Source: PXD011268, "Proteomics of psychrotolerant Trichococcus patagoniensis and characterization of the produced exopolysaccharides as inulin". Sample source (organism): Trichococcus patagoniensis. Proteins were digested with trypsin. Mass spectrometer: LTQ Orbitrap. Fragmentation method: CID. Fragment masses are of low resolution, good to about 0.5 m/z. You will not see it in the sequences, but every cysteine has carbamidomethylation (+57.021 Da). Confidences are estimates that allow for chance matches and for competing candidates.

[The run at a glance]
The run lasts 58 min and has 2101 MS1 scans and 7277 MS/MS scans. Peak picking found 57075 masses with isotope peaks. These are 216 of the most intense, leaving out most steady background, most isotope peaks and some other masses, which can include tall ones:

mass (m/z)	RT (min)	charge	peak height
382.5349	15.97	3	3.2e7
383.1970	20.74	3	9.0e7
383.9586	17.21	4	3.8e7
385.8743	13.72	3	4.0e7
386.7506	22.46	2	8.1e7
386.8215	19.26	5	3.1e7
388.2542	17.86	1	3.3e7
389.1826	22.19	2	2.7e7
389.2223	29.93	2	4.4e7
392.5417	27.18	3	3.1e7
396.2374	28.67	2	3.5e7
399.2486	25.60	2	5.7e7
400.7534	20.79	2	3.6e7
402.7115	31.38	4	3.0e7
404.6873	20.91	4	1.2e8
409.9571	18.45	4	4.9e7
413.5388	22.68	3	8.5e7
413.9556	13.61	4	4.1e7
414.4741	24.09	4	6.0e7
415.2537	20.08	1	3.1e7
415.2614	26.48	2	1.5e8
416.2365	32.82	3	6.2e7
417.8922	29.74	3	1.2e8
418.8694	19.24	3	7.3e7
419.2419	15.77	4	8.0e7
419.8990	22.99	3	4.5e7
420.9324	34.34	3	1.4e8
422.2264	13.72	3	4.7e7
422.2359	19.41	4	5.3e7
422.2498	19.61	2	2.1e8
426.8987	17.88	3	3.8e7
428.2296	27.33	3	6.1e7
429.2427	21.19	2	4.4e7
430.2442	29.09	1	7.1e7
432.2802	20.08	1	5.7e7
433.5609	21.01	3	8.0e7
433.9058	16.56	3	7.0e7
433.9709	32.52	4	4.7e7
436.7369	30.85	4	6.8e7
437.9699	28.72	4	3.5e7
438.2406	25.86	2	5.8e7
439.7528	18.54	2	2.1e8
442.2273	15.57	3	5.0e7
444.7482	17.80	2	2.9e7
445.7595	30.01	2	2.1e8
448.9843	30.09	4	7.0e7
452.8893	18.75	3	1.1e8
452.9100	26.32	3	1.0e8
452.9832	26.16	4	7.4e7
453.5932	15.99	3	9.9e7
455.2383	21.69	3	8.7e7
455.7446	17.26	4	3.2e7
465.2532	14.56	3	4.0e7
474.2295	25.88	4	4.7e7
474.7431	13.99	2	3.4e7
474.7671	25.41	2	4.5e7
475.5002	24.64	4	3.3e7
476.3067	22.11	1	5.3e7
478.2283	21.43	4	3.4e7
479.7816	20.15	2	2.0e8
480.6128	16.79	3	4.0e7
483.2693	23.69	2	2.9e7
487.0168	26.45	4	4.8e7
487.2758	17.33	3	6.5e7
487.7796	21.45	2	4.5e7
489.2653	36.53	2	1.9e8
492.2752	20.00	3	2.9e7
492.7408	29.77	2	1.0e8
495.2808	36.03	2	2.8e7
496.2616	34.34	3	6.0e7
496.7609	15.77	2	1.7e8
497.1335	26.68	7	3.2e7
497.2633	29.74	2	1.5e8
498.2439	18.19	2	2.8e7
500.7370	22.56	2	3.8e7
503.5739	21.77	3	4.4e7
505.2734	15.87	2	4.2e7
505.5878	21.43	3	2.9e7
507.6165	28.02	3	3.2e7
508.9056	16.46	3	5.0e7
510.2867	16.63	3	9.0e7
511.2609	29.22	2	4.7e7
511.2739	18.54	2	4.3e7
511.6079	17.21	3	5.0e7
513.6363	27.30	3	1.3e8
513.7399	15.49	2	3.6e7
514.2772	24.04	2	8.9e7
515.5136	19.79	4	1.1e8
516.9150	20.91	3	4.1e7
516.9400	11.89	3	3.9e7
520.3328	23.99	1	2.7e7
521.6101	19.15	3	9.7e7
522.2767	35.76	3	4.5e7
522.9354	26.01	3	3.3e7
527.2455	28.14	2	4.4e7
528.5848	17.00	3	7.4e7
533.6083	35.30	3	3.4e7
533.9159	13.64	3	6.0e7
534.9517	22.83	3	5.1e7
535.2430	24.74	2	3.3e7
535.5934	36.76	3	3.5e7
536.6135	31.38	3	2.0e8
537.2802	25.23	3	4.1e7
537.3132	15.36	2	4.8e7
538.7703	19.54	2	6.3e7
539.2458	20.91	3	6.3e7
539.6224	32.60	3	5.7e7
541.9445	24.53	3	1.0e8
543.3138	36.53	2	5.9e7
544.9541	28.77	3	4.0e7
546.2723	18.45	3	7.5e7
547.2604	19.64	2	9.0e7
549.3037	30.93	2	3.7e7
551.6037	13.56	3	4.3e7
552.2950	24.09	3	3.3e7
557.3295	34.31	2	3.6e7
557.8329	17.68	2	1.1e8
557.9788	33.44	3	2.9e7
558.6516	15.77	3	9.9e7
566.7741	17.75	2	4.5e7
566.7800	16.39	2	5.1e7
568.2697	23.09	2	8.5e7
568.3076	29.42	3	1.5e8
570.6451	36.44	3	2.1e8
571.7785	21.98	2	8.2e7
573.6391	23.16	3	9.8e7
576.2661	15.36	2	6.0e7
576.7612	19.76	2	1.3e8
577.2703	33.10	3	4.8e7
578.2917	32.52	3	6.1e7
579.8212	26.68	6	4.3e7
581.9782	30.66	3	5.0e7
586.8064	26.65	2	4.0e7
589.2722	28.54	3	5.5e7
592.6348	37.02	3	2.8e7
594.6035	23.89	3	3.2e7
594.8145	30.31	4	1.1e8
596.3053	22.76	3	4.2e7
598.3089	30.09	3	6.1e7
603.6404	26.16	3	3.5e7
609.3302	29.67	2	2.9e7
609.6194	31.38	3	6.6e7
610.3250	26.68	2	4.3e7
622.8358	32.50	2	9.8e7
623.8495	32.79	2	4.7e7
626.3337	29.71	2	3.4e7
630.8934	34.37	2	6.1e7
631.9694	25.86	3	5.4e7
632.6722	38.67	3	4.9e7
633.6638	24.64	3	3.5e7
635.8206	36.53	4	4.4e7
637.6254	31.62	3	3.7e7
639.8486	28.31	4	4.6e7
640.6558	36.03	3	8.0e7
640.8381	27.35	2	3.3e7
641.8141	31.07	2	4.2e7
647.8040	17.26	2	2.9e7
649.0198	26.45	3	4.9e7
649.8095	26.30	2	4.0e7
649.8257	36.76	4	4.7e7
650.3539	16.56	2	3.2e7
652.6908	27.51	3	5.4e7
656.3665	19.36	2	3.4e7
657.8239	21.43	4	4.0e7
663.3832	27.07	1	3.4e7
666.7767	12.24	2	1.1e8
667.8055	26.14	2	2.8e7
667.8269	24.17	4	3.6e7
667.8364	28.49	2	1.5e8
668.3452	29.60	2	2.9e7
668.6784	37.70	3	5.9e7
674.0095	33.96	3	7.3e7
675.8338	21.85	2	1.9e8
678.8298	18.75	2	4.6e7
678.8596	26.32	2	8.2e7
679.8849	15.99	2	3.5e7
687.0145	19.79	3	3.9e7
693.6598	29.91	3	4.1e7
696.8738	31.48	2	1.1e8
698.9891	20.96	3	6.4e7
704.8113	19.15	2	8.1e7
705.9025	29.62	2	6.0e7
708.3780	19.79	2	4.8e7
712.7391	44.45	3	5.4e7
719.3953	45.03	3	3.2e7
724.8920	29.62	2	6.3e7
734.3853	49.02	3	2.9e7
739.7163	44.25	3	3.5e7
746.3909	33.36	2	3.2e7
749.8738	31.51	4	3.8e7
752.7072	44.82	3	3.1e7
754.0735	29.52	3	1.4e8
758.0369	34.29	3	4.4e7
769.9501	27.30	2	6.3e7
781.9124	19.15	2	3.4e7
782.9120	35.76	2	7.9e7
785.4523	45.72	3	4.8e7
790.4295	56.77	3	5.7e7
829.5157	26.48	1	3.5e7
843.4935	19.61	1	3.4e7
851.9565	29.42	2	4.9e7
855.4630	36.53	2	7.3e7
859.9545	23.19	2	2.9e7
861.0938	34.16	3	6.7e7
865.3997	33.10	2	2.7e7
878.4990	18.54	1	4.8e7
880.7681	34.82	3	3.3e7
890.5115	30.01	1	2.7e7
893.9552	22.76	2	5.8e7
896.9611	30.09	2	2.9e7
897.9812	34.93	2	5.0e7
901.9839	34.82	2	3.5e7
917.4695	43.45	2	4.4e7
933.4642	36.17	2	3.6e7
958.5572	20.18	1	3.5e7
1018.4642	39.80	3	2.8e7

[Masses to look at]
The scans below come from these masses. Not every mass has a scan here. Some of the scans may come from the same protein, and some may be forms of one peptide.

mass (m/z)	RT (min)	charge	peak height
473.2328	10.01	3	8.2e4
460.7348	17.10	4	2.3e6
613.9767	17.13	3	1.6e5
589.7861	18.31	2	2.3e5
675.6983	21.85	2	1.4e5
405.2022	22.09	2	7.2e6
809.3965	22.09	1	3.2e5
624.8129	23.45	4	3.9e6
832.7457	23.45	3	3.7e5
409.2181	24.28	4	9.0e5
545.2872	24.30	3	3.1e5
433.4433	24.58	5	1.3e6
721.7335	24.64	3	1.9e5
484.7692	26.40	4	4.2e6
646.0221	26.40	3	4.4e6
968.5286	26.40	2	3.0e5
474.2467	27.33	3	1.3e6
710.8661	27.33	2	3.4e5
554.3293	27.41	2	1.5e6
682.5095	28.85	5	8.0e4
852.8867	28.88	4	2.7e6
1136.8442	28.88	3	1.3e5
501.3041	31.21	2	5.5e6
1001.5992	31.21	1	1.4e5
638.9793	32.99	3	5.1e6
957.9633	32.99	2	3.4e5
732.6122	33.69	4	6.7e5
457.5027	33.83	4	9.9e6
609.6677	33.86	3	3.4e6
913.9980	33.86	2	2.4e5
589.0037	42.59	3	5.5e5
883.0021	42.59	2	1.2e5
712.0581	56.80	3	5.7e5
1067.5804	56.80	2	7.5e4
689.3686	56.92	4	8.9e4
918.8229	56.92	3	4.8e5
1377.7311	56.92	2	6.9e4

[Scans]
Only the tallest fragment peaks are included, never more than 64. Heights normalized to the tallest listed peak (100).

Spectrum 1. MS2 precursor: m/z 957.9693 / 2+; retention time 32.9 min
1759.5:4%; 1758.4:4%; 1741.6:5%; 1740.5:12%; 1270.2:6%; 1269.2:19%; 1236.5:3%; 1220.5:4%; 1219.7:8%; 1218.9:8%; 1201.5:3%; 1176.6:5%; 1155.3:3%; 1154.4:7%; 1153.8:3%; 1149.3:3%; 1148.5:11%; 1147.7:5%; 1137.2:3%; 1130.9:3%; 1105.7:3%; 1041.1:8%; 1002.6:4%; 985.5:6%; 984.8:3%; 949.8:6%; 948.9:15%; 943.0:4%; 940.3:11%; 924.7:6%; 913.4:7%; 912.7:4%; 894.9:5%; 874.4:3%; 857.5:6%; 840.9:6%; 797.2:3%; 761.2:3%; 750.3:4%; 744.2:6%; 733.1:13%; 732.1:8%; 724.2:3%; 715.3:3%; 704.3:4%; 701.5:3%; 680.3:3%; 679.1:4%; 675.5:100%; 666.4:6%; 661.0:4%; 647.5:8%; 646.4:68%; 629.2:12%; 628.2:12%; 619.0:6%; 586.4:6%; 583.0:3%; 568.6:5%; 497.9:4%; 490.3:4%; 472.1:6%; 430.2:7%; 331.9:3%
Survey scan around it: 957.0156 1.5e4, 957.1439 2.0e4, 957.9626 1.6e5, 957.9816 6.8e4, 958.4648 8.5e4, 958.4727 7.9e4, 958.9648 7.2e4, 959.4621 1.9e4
Peak assignments: 430.2 (y3) | 628.2 (y5-H2O) | 629.2 (y5-NH3) | 646.4 (y5) | 647.5 (y5 M+1) | 661.0 (b6-H2O) | 675.5 (y11(2+)) | 679.1 (b6) | 732.1 (b7-H2O) | 733.1 (y12(2+) or b7-NH3) | 744.2 (y6-NH3) | 750.3 (b7) | 761.2 (y6) | 840.9 (y14(2+)) | 874.4 (y7) | 913.4 (b8) | 948.9 (precursor-H2O(2+)) | 1148.5 (y9-NH3) | 1154.4 (b10) | 1155.3 (b10 M+1) | 1219.7 (y10-NH3) | 1220.5 (y10-NH3 M+1) | 1236.5 (y10) | 1269.2 (b11) | 1270.2 (b11 M+1) | 1740.5 (b15) | 1741.6 (b15 M+1)
Assignment: AYSEDIAYQIDSEVRR
Estimated confidence: near certain

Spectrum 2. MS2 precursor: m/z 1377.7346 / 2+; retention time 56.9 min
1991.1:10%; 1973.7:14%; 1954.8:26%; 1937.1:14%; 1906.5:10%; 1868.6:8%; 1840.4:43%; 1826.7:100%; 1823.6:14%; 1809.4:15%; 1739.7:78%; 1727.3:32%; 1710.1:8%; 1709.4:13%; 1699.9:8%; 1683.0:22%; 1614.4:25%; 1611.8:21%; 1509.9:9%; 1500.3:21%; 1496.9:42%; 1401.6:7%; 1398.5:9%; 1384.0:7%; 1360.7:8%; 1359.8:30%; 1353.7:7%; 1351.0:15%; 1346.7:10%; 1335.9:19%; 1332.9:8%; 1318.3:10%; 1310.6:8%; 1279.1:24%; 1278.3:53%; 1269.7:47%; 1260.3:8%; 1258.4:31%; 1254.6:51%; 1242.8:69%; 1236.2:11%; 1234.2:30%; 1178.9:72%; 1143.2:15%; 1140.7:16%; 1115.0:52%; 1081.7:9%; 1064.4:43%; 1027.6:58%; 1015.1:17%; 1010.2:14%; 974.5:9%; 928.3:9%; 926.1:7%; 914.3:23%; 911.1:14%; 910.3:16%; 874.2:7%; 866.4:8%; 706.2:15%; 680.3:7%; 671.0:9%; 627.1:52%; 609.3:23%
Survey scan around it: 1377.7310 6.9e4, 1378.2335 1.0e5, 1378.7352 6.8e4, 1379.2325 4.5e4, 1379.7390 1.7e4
Peak assignments: 609.3 (b6-H2O) | 627.1 (b6) | 671.0 (y7) | 706.2 (b7-H2O) | 910.3 (b9-H2O) | 914.3 (y9) | 928.3 (b9) | 1015.1 (b10) | 1027.6 (y10) | 1064.4 (y21(2+)) | 1115.0 (y22(2+)) | 1140.7 (y11) | 1143.2 (b12) | 1178.9 (y23(2+)) | 1242.8 (y24(2+)) | 1254.6 (y12) | 1258.4 (b13) | 1278.3 (y25(2+)) | 1353.7 (b14-H2O) | 1496.9 (y14) | 1500.3 (b15) | 1611.8 (y15) | 1614.4 (b16) | 1739.7 (y17) | 1823.6 (b18-NH3) | 1826.7 (y18) | 1954.8 (b19) | 1973.7 (y19)
Assignment: VVAQQTPGFSGADLENLLNEAALVAAR
Estimated confidence: near certain

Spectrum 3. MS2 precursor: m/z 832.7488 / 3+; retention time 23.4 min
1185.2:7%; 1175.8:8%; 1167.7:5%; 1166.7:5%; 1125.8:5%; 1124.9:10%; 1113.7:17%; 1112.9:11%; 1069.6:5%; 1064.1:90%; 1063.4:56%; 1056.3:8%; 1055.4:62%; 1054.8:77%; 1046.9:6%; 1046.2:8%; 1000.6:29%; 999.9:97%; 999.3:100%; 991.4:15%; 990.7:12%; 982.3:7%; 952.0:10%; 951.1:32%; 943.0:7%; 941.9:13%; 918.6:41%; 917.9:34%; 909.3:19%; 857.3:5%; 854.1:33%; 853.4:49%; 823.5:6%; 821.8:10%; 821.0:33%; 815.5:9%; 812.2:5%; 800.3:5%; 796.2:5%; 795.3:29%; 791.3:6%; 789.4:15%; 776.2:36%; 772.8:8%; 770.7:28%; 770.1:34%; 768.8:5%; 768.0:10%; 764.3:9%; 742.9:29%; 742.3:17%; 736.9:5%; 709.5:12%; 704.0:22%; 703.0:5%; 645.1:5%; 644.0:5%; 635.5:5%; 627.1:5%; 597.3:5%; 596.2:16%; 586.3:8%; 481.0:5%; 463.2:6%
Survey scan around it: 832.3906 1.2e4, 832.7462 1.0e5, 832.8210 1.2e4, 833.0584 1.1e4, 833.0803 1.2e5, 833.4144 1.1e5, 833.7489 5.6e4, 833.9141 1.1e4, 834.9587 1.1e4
Peak assignments: 596.2 (y5 or b16(3+)) | 635.5 (y11(2+)) | 709.5 (y18(3+)) | 768.0 (y13(2+)) | 776.2 (y20(3+)) | 791.3 (b7) | 795.3 (y21(3+)) | 815.5 (b15(2+)) | 853.4 (y15(2+)) | 917.9 (y16(2+)) | 941.9 (b17-H2O(2+)) | 951.1 (b17(2+)) | 990.7 (y17-H2O(2+)) | 999.3 (y17(2+)) | 1063.4 (y18(2+)) | 1112.9 (y19(2+)) | 1124.9 (b20(2+)) | 1175.8 (b21(2+))
Assignment: LGTVQYEGNHQVFVGRDYGQTK
Estimated confidence: near certain

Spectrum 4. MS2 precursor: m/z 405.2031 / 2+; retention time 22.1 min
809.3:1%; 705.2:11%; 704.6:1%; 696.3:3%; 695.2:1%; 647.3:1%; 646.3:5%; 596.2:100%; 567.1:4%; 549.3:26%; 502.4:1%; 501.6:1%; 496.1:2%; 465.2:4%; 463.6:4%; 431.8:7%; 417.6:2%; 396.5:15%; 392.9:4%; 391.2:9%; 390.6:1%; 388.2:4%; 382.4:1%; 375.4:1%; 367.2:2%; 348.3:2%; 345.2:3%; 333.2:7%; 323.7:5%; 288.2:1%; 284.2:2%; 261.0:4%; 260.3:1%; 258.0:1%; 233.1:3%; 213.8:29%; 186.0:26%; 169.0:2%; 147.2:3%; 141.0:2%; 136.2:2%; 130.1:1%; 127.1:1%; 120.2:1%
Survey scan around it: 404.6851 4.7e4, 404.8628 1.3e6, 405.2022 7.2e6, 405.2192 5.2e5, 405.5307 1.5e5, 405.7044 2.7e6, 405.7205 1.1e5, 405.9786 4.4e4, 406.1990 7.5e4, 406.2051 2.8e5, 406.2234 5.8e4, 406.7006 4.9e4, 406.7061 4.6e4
Peak assignments: 147.2 (y1) | 186.0 (a2 or y2-H2O) | 213.8 (b2) | 233.1 (y4(2+)) | 333.2 (y3-H2O) | 345.2 (b3) | 348.3 (y6(2+)) | 396.5 (precursor-H2O(2+)) | 465.2 (y4) | 596.2 (y5) | 646.3 (b6-NH3) | 647.3 (b6-NH3 M+1)
Assignment: NVMNFGK
Estimated confidence: very likely

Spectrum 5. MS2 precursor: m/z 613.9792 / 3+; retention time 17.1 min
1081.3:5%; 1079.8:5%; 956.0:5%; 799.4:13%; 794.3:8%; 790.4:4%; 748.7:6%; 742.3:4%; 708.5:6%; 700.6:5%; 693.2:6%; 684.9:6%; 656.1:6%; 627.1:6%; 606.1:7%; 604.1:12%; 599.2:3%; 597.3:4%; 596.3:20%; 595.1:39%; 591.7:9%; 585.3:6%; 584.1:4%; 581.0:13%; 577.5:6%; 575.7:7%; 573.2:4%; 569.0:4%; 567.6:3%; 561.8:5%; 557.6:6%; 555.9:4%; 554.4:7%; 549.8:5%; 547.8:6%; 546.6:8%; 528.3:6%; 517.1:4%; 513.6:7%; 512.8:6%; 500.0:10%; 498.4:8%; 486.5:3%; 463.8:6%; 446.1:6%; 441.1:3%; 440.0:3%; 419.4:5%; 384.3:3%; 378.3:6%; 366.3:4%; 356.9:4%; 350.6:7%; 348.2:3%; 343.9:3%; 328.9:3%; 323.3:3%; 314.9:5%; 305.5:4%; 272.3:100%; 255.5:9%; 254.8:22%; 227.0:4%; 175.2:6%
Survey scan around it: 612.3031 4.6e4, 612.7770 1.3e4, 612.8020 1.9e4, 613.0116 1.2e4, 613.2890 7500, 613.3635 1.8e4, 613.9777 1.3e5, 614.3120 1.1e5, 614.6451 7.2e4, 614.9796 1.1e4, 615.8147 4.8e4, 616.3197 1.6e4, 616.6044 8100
Peak assignments: 175.2 (y1) | 500.0 (y13(3+) or b9(2+)) | 549.8 (b10(2+)) | 585.3 (b5) | 684.9 (y12(2+)) | 742.3 (y6) | 799.4 (y14(2+))
Assignment: NKTKIDALDVDEAHDR
Estimated confidence: near certain

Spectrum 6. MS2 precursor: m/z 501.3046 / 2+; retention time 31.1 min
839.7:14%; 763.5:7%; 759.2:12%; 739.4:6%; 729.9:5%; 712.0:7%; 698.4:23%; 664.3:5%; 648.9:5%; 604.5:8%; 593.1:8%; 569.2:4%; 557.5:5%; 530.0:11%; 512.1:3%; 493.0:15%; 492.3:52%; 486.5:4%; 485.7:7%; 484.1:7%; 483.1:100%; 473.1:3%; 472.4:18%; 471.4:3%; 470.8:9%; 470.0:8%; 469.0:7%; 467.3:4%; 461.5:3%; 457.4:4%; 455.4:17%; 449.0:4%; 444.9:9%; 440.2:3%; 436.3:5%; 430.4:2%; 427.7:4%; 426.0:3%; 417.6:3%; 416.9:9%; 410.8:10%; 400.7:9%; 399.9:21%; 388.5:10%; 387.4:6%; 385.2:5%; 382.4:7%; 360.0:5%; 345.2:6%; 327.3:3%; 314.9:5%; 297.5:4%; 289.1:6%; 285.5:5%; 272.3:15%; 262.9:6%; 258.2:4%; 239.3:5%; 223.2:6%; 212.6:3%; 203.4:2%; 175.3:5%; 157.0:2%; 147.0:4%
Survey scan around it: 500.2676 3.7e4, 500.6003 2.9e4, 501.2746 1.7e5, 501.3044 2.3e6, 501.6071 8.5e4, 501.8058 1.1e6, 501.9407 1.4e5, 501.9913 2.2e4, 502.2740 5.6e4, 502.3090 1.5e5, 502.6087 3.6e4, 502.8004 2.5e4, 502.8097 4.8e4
Peak assignments: 157.0 (y1-H2O) | 272.3 (y2) | 385.2 (y3) | 400.7 (y7(2+)) | 472.4 (y4) | 492.3 (precursor-H2O(2+)) | 698.4 (y6)
Assignment: TTTLLSIPR
Estimated confidence: near certain

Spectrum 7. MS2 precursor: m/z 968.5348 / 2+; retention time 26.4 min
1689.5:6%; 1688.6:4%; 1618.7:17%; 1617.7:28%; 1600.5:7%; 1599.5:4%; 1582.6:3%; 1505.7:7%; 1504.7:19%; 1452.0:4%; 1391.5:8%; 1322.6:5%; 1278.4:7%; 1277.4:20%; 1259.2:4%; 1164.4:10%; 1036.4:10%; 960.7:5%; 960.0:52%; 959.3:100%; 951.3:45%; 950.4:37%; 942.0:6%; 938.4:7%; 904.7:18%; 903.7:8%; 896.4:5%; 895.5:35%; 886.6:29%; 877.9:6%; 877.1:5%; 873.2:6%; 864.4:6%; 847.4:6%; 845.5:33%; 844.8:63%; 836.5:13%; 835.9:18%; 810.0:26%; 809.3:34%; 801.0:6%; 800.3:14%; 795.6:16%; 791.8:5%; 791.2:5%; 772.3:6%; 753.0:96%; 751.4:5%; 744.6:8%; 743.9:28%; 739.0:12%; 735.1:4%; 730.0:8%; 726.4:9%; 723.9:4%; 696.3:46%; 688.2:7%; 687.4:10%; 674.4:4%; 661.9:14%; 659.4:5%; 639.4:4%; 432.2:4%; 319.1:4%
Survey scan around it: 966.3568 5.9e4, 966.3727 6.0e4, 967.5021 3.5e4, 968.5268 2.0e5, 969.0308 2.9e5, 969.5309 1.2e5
Peak assignments: 319.1 (y3) | 432.2 (y4) | 659.4 (y6) | 661.9 (y11(2+)) | 687.4 (b11-H2O(2+)) | 696.3 (b11(2+)) | 726.4 (y12(2+)) | 743.9 (b12-H2O(2+)) | 751.4 (b6) | 753.0 (b12(2+)) | 772.3 (y7) | 809.3 (b13(2+)) | 835.9 (b14-H2O(2+)) | 844.8 (b14(2+)) | 847.4 (y14(2+)) | 886.6 (b15-H2O(2+)) | 895.5 (b15(2+)) | 959.3 (precursor-H2O(2+)) | 1036.4 (b8) | 1164.4 (b9) | 1277.4 (b10) | 1278.4 (b10 M+1) | 1322.6 (y11) | 1391.5 (b11) | 1504.7 (b12) | 1505.7 (b12 M+1) | 1617.7 (b13) | 1618.7 (b13 M+1) | 1688.6 (b14)
Assignment: EIIEEHREQLNLIATK
Estimated confidence: near certain

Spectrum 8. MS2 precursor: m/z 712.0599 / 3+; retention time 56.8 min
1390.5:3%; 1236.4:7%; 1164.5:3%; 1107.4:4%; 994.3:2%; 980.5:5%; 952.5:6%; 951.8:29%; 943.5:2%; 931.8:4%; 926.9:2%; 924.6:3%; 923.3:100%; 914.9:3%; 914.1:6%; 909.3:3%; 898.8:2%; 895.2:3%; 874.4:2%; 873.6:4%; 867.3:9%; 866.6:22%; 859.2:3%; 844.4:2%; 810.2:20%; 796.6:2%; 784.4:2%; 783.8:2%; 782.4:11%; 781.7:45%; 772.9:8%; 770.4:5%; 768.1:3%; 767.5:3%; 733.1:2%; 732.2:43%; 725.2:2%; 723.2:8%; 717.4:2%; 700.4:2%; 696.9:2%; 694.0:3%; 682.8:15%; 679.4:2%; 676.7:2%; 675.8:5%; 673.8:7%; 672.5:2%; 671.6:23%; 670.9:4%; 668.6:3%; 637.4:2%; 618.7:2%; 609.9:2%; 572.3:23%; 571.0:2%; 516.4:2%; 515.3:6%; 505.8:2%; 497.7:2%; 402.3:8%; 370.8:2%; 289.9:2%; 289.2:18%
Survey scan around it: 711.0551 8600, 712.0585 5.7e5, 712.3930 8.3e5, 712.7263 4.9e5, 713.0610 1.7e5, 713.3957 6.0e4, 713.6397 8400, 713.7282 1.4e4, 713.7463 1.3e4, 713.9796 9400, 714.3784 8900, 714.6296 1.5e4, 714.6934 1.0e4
Peak assignments: 289.2 (y3) | 402.3 (y4) | 515.3 (y5) | 516.4 (y5 M+1) | 571.0 (y11(2+)) | 572.3 (y6) | 637.4 (b5) | 671.6 (y7) | 672.5 (y7 M+1) | 673.8 (b11-H2O(2+)) | 682.8 (b11(2+)) | 732.2 (b12(2+)) | 770.4 (y8) | 772.9 (b13-H2O(2+)) | 781.7 (b13(2+)) | 810.2 (b14(2+)) | 867.3 (b15(2+)) | 923.3 (b16(2+)) | 951.8 (b17(2+)) | 980.5 (b18(2+)) | 1107.4 (b9)
Assignment: FLM(ox)TKDELLEQVVGLLGGR
Estimated confidence: near certain

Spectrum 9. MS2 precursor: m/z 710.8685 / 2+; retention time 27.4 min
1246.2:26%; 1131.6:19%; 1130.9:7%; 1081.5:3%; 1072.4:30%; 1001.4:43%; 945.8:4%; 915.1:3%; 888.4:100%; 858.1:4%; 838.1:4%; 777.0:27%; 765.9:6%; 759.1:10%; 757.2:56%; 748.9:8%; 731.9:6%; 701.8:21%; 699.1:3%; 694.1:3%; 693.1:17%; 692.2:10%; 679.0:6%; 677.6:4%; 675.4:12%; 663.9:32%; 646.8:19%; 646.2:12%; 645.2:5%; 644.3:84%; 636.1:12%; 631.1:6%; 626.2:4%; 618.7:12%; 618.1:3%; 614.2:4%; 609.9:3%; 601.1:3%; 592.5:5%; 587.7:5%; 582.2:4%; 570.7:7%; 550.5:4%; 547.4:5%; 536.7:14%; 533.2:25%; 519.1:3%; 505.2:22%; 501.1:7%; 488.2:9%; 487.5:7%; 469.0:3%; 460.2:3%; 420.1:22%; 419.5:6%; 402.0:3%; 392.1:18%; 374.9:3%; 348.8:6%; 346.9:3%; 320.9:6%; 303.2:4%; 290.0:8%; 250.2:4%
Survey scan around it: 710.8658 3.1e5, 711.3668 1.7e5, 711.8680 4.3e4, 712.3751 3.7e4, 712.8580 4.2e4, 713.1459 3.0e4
Peak assignments: 290.0 (y2) | 320.9 (a4) | 392.1 (a5) | 420.1 (b5) | 501.1 (y8(2+)) | 505.2 (a6) | 533.2 (b6) | 536.7 (y9(2+)) | 618.7 (y10(2+)) | 626.2 (y5-H2O) | 644.3 (y5) | 645.2 (y5 M+1) | 646.2 (b7-H2O) | 646.8 (y11(2+)) | 663.9 (b7) | 675.4 (y12(2+)) | 701.8 (precursor-H2O(2+)) | 757.2 (y6) | 759.1 (b8-H2O) | 888.4 (y7) | 1001.4 (y8) | 1072.4 (y9) | 1131.6 (b11) | 1246.2 (b12)
Assignment: AGGYAIMLPKEDR
Estimated confidence: near certain

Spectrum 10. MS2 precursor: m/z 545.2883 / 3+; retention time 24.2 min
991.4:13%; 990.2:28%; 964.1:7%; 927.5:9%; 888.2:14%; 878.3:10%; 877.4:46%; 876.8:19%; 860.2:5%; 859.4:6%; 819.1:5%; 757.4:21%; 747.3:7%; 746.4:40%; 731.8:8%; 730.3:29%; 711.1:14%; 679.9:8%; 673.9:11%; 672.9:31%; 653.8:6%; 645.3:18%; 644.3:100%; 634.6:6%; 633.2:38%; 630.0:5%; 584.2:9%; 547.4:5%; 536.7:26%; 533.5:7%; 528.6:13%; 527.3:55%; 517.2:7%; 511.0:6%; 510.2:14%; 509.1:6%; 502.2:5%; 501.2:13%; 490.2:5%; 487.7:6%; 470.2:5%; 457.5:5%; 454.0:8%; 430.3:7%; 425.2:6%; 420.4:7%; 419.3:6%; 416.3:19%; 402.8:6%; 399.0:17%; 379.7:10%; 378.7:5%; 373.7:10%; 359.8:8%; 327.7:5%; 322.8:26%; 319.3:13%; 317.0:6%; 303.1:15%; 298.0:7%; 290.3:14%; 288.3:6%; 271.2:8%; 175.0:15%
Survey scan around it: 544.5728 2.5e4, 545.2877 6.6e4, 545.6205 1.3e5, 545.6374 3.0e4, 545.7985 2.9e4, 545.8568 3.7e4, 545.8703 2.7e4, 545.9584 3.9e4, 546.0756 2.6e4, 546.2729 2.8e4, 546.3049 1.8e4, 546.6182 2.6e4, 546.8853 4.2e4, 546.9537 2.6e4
Compared with scan 9, this peptide measures about 213.12 Da heavier. The peaks in common include scan 9's y2, y5, y6, y8(2+) and y9(2+). Shifted by that mass: that scan's b5 to 633.2 (b7 here), b6 to 746.4 (b8 here), b7 to 877.4 (b9 here).
Peak assignments: 175.0 (y1) | 290.3 (y2) | 322.8 (y5(2+)) | 373.7 (b8(2+)) | 399.0 (b5) | 419.3 (y3) | 501.2 (y8(2+)) | 536.7 (y9(2+)) | 547.4 (y4) | 633.2 (b7) | 644.3 (y5) | 645.3 (y5 M+1) | 672.9 (b13(2+)) | 711.1 (y13(2+)) | 730.3 (b14(2+)) | 746.4 (b8) | 747.3 (b8 M+1) | 757.4 (y6) | 859.4 (b9-H2O) | 877.4 (b9) | 878.3 (b9 M+1)
Assignment: GRAGGYAIMLPKEDR
Estimated confidence: near certain

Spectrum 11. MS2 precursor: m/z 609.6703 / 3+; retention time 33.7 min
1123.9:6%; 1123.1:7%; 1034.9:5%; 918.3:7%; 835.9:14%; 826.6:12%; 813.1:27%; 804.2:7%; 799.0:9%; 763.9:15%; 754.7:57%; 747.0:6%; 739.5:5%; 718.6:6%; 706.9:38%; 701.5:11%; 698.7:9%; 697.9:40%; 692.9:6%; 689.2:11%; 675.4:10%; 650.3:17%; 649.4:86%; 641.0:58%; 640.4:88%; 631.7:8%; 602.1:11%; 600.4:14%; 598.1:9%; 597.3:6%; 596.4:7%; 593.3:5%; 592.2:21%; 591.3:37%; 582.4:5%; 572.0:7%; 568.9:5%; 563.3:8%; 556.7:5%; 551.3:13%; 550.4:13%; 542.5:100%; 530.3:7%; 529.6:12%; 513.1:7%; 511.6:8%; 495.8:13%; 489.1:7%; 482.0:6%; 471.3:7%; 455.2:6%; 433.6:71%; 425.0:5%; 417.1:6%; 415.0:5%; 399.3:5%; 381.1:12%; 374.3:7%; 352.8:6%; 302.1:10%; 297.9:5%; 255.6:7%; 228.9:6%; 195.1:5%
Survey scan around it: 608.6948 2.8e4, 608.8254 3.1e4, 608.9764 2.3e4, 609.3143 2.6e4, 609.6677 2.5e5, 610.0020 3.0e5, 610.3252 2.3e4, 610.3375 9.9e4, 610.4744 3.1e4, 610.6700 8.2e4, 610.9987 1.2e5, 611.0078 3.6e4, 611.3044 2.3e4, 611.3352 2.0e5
Peak assignments: 302.1 (b3) | 374.3 (y6(2+)) | 433.6 (y11(3+)) | 530.3 (b5) | 542.5 (y14(3+)) | 640.4 (y11-H2O(2+)) | 649.4 (y11(2+)) | 706.9 (y12(2+)) | 763.9 (y13(2+)) | 813.1 (y14(2+))
Assignment: SDVLDPALLRPGRFDR
Estimated confidence: near certain

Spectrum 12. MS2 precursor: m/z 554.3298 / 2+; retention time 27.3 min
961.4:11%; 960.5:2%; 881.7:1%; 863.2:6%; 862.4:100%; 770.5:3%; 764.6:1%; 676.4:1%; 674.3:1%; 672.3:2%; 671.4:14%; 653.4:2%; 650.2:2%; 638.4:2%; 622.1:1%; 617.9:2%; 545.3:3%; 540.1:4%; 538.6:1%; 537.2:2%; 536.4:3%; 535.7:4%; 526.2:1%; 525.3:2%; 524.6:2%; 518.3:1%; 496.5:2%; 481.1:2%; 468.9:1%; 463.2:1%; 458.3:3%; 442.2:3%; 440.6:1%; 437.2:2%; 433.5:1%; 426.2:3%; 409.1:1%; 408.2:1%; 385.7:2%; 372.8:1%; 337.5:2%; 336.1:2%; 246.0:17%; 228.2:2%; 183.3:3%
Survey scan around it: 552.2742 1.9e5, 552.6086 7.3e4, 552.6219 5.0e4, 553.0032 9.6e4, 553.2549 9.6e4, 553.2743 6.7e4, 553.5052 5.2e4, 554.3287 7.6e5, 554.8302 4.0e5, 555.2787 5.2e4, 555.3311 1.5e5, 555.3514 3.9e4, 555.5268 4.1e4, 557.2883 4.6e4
Peak assignments: 246.0 (y2) | 442.2 (y8(2+)) | 458.3 (y4) | 545.3 (precursor-H2O(2+)) | 650.2 (b6) | 671.4 (y6) | 672.3 (y6 M+1) | 770.5 (y7) | 862.4 (b8) | 863.2 (b8 M+1) | 961.4 (b9)
Assignment: (pyro)-QILVGRPDVK
Estimated confidence: near certain

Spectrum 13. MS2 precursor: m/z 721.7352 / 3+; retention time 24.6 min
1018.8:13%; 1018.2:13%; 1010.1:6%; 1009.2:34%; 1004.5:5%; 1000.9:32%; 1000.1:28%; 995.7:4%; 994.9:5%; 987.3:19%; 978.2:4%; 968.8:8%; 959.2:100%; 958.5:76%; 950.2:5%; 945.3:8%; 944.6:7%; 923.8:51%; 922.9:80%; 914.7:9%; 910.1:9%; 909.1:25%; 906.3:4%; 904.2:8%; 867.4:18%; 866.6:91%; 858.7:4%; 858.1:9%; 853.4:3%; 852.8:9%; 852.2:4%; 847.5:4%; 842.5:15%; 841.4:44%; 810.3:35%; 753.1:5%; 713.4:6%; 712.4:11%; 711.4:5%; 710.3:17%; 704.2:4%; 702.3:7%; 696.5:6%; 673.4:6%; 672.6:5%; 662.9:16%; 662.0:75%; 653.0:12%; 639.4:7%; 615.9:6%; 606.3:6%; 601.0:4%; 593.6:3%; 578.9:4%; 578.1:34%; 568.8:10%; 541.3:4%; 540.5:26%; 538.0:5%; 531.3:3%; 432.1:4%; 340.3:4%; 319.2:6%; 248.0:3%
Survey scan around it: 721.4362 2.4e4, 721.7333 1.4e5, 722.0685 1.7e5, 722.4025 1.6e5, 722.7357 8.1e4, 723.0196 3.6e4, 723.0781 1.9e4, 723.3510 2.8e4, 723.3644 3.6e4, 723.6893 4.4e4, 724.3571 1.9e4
Relative to scan 7, the neutral mass is about 227.13 Da heavier. Shared peaks include scan 7's y3, y11(2+) and y14(2+). Moved by the same mass, divided by the ion's charge: that scan's b11(2+) to 810.3 (b13(2+) here), b12(2+) to 866.6 (b14(2+) here), b13(2+) to 922.9 (b15(2+) here), b14(2+) to 958.5 (b16(2+) here), b15(2+) to 1009.2 (b17(2+) here).
Peak assignments: 319.2 (y3) | 540.5 (b13(3+)) | 578.1 (b14(3+)) | 593.6 (y10(2+)) | 653.0 (y11-H2O(2+)) | 662.0 (y11(2+)) | 696.5 (b11(2+)) | 712.4 (b6) | 713.4 (b6 M+1) | 753.1 (b12(2+)) | 810.3 (b13(2+)) | 841.4 (b7) | 842.5 (b7 M+1) | 847.5 (y14(2+)) | 866.6 (b14(2+)) | 904.2 (y15(2+)) | 922.9 (b15(2+)) | 958.5 (b16(2+)) | 968.8 (y16(2+)) | 1000.1 (b17-H2O(2+)) | 1009.2 (b17(2+))
Assignment: AREIIEEHREQLNLIATK
Estimated confidence: near certain

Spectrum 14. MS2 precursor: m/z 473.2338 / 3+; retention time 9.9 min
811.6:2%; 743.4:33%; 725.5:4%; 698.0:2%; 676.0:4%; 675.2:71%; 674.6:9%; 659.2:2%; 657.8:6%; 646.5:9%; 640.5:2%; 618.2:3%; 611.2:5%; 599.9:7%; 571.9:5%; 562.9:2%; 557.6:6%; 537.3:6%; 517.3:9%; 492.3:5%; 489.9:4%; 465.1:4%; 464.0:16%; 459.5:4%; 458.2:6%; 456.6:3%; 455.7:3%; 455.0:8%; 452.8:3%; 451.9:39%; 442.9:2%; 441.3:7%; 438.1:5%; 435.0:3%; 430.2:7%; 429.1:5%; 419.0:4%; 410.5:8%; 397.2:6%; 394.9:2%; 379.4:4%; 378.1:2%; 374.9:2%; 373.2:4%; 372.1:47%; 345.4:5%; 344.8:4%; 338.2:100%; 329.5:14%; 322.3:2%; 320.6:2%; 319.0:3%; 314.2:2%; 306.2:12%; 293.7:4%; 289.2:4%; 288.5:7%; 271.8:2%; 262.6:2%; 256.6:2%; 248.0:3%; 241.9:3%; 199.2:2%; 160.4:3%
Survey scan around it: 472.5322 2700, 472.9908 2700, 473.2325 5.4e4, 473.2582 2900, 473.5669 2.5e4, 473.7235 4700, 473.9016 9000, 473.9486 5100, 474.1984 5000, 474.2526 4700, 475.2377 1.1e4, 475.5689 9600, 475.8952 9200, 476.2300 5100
Peak assignments: 329.5 (b5-H2O(2+)) | 338.2 (b5(2+)) | 372.1 (y7(2+)) | 517.3 (y5) | 646.5 (y6) | 675.2 (b5) | 743.4 (y7)
Assignment: M(ox)RKQDPEGDLGR
Estimated confidence: near certain

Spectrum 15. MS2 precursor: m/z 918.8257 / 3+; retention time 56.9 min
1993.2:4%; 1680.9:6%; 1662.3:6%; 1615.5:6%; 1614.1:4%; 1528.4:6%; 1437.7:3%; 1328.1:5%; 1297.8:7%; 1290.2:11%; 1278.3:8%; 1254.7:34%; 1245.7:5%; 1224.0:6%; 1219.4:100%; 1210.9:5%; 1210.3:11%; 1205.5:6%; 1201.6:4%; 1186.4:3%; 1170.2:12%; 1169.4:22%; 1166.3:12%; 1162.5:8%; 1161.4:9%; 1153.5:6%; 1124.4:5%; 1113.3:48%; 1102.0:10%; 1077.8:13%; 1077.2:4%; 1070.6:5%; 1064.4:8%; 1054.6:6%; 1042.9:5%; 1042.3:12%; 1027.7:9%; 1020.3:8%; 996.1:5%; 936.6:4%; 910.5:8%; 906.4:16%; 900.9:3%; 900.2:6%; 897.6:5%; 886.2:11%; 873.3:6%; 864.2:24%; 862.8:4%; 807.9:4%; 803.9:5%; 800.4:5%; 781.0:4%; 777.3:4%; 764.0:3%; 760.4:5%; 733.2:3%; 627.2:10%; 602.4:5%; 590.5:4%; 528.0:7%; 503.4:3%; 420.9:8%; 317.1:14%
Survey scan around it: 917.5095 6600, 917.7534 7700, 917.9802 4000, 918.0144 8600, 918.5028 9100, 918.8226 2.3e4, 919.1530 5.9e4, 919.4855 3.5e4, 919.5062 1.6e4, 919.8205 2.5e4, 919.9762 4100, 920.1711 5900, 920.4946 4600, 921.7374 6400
The same neutral mass as scan 2, at another charge and at about the same time. The peaks in common include that scan's b6, y10, y12, y21(2+) and y25(2+).
Peak assignments: 317.1 (y3) | 627.2 (b6) | 800.4 (y8) | 807.9 (b16(2+)) | 864.2 (b17(2+)) | 910.5 (b9-H2O) | 1027.7 (y10) | 1042.3 (b20(2+)) | 1064.4 (y21(2+)) | 1077.8 (b21(2+)) | 1113.3 (b22(2+)) | 1161.4 (b23-H2O(2+) or b23-NH3(2+)) | 1219.4 (b24(2+)) | 1254.7 (y12) | 1278.3 (y25(2+)) | 1328.1 (y26(2+))
Assignment: VVAQQTPGFSGADLENLLNEAALVAAR
Estimated confidence: very likely

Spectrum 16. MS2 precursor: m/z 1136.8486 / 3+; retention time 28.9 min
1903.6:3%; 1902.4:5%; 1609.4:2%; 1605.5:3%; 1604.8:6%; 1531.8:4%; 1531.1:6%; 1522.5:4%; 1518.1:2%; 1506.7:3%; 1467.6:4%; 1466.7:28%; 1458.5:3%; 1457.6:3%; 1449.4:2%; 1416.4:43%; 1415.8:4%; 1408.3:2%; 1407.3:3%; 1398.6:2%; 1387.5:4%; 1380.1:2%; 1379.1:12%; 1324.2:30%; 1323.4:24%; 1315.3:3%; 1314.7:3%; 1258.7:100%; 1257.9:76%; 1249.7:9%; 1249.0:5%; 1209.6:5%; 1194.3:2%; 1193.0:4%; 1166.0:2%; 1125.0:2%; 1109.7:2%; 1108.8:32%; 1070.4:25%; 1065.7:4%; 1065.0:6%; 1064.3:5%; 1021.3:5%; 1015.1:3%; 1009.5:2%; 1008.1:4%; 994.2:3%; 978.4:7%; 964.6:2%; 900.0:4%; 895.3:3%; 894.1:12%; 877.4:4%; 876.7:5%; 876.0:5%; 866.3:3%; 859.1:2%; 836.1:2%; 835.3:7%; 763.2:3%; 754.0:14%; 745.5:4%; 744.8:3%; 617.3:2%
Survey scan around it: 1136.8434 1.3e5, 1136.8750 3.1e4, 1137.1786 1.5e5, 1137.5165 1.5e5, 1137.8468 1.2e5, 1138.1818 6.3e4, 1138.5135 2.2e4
Peak assignments: 617.3 (b6-H2O) | 754.0 (y13(2+)) | 763.2 (b7) | 894.1 (b8) | 900.0 (y15(2+)) | 964.6 (y16(2+)) | 1008.1 (y17(2+)) | 1065.0 (y18(2+)) | 1070.4 (y28(3+)) | 1108.8 (y19(2+) or b20(2+)) | 1166.0 (y20(2+)) | 1209.6 (y21(2+)) | 1257.9 (y22(2+)) | 1323.4 (y23(2+)) | 1379.1 (y24-NH3(2+) or y24-H2O(2+)) | 1416.4 (y25(2+)) | 1466.7 (y26(2+)) | 1506.7 (y13) | 1518.1 (b27(2+)) | 1604.8 (y28(2+))
Assignment: SLFETGQMPSDSNSEEYPSEKAQSFEEAKR
Estimated confidence: near certain

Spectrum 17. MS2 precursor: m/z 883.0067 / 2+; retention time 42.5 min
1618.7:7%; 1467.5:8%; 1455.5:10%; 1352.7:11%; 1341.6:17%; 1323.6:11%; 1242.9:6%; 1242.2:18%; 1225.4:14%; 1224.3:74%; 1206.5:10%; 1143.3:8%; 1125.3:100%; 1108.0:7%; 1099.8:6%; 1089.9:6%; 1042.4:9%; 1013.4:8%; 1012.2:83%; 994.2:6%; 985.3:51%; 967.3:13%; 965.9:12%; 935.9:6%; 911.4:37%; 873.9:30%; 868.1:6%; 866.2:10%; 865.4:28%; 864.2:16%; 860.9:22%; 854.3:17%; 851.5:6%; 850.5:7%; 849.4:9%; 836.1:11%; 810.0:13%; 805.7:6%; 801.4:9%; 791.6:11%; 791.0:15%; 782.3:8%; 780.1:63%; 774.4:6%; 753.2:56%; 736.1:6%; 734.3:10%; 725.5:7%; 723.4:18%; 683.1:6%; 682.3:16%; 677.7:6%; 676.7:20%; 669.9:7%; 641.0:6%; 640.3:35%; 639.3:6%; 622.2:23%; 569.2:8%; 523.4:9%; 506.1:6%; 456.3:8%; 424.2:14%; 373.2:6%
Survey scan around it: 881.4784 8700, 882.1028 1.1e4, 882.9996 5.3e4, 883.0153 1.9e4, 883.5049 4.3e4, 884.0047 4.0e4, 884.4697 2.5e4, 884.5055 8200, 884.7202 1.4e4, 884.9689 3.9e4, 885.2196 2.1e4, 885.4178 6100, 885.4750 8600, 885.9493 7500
Peak assignments: 424.2 (y3) | 456.3 (y8(2+)) | 506.1 (y4-NH3) | 622.2 (y5 or b6-H2O) | 640.3 (b6) | 676.7 (y12(2+)) | 734.3 (y13(2+)) | 736.1 (b7-NH3) | 753.2 (b7) | 780.1 (y7) | 791.0 (y14(2+)) | 836.1 (b8-H2O) | 854.3 (b8) | 873.9 (precursor-H2O(2+)) | 911.4 (y8) | 967.3 (b9-H2O) | 985.3 (b9) | 994.2 (y9-H2O) | 1012.2 (y9) | 1013.4 (y9 M+1) | 1042.4 (b10) | 1125.3 (y10) | 1143.3 (b11) | 1206.5 (y11-H2O) | 1224.3 (y11) | 1242.2 (b12) | 1323.6 (b13-H2O) | 1341.6 (b13) | 1352.7 (y12) | 1455.5 (b14) | 1467.5 (y13) | 1618.7 (b15)
Assignment: AILDKVLTMGTVVNYK
Estimated confidence: near certain

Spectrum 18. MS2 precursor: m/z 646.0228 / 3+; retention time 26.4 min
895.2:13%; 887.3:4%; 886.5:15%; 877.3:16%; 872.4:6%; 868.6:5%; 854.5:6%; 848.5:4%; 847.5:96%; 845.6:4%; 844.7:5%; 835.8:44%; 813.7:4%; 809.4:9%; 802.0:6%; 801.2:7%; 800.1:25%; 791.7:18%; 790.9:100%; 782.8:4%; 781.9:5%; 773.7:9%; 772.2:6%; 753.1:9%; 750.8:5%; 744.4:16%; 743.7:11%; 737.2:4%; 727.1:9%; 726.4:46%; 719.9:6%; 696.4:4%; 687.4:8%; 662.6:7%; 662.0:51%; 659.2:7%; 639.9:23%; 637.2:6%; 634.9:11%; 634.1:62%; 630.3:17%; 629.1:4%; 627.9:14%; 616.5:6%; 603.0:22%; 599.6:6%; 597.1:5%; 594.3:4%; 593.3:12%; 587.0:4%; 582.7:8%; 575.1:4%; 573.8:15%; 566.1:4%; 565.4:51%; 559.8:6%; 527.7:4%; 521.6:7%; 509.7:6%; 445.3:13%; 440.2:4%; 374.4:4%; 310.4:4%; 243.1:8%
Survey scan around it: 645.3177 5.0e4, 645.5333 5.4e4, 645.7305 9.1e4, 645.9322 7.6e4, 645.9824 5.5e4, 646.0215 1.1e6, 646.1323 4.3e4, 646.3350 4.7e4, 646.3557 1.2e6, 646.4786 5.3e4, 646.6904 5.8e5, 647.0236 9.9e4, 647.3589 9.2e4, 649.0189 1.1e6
The same neutral mass as scan 7, in a different charge state and at about the same time. Recurring here: that scan's b11(2+), b12(2+), b13(2+), y11(2+), y12(2+) and y14(2+).
Peak assignments: 243.1 (b2) | 565.4 (y14(3+)) | 573.8 (b9-H2O(2+)) | 582.7 (b9(2+)) | 593.3 (y10(2+)) | 603.0 (y15(3+)) | 630.3 (b10-H2O(2+)) | 662.0 (y11(2+)) | 687.4 (b11-H2O(2+)) | 696.4 (b11(2+)) | 726.4 (y12(2+)) | 744.4 (b12-NH3(2+) or b12-H2O(2+)) | 753.1 (b12(2+)) | 790.9 (y13(2+)) | 809.4 (b13(2+)) | 847.5 (y14(2+)) | 886.5 (b15-H2O(2+))
Assignment: EIIEEHREQLNLIATK
Estimated confidence: near certain

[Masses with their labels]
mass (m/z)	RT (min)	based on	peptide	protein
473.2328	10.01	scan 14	M(ox)RKQDPEGDLGR	LytR family transcriptional attenuator (A0A2T5IQC6)
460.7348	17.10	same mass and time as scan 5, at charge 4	NKTKIDALDVDEAHDR	ftsH
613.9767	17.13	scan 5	NKTKIDALDVDEAHDR	ftsH
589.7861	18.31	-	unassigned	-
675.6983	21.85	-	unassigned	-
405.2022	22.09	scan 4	NVMNFGK	ftsH
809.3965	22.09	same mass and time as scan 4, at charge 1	NVMNFGK	ftsH
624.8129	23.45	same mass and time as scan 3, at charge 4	LGTVQYEGNHQVFVGRDYGQTK	ftsH
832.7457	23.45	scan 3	LGTVQYEGNHQVFVGRDYGQTK	ftsH
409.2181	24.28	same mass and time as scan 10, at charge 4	GRAGGYAIMLPKEDR	ftsH
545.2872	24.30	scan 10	GRAGGYAIMLPKEDR	ftsH
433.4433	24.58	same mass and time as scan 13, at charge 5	AREIIEEHREQLNLIATK	ftsH
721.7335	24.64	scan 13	AREIIEEHREQLNLIATK	ftsH
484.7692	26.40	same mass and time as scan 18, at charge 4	EIIEEHREQLNLIATK	ftsH
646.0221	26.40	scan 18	EIIEEHREQLNLIATK	ftsH
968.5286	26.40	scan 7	EIIEEHREQLNLIATK	ftsH
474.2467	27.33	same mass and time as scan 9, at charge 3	AGGYAIMLPKEDR	ftsH
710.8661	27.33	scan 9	AGGYAIMLPKEDR	ftsH
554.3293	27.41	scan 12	(pyro)-QILVGRPDVK	ftsH
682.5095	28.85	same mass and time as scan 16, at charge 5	SLFETGQMPSDSNSEEYPSEKAQSFEEAKR	ftsH
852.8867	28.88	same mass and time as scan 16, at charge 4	SLFETGQMPSDSNSEEYPSEKAQSFEEAKR	ftsH
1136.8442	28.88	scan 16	SLFETGQMPSDSNSEEYPSEKAQSFEEAKR	ftsH
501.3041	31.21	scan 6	TTTLLSIPR	LytR family transcriptional attenuator (A0A2T5IQC6)
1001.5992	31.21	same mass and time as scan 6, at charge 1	TTTLLSIPR	LytR family transcriptional attenuator (A0A2T5IQC6)
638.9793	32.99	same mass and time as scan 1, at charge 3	AYSEDIAYQIDSEVRR	ftsH
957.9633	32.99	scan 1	AYSEDIAYQIDSEVRR	ftsH
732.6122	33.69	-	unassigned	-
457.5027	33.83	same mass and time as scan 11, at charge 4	SDVLDPALLRPGRFDR	ftsH
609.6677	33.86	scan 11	SDVLDPALLRPGRFDR	ftsH
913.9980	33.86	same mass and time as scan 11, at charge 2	SDVLDPALLRPGRFDR	ftsH
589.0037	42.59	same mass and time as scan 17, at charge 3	AILDKVLTMGTVVNYK	LytR family transcriptional attenuator (A0A2T5IQC6)
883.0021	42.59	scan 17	AILDKVLTMGTVVNYK	LytR family transcriptional attenuator (A0A2T5IQC6)
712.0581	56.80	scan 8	FLM(ox)TKDELLEQVVGLLGGR	ftsH
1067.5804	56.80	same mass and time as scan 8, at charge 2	FLM(ox)TKDELLEQVVGLLGGR	ftsH
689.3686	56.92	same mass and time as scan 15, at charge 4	VVAQQTPGFSGADLENLLNEAALVAAR	ftsH
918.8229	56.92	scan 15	VVAQQTPGFSGADLENLLNEAALVAAR	ftsH
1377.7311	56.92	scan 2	VVAQQTPGFSGADLENLLNEAALVAAR	ftsH

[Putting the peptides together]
- Scans 1, 2, 3, 4, 5, 7, 8, 9, 10, 11, 12, 13, 15, 16 and 18: 13 peptides of ATP-dependent zinc metalloprotease FtsH (ftsH, A0A2T5IPB1). These scans cover residues 169-175, 339-364, 387-413, 415-430, 479-512, 550-587, 596-613 and 627-656 of its 703 residues.
- Scans 6, 14 and 17: 3 peptides of LytR family transcriptional attenuator (C8U37_102135, A0A2T5IQC6). These scans cover residues 106-114, 216-227 and 237-252 of its 406 residues.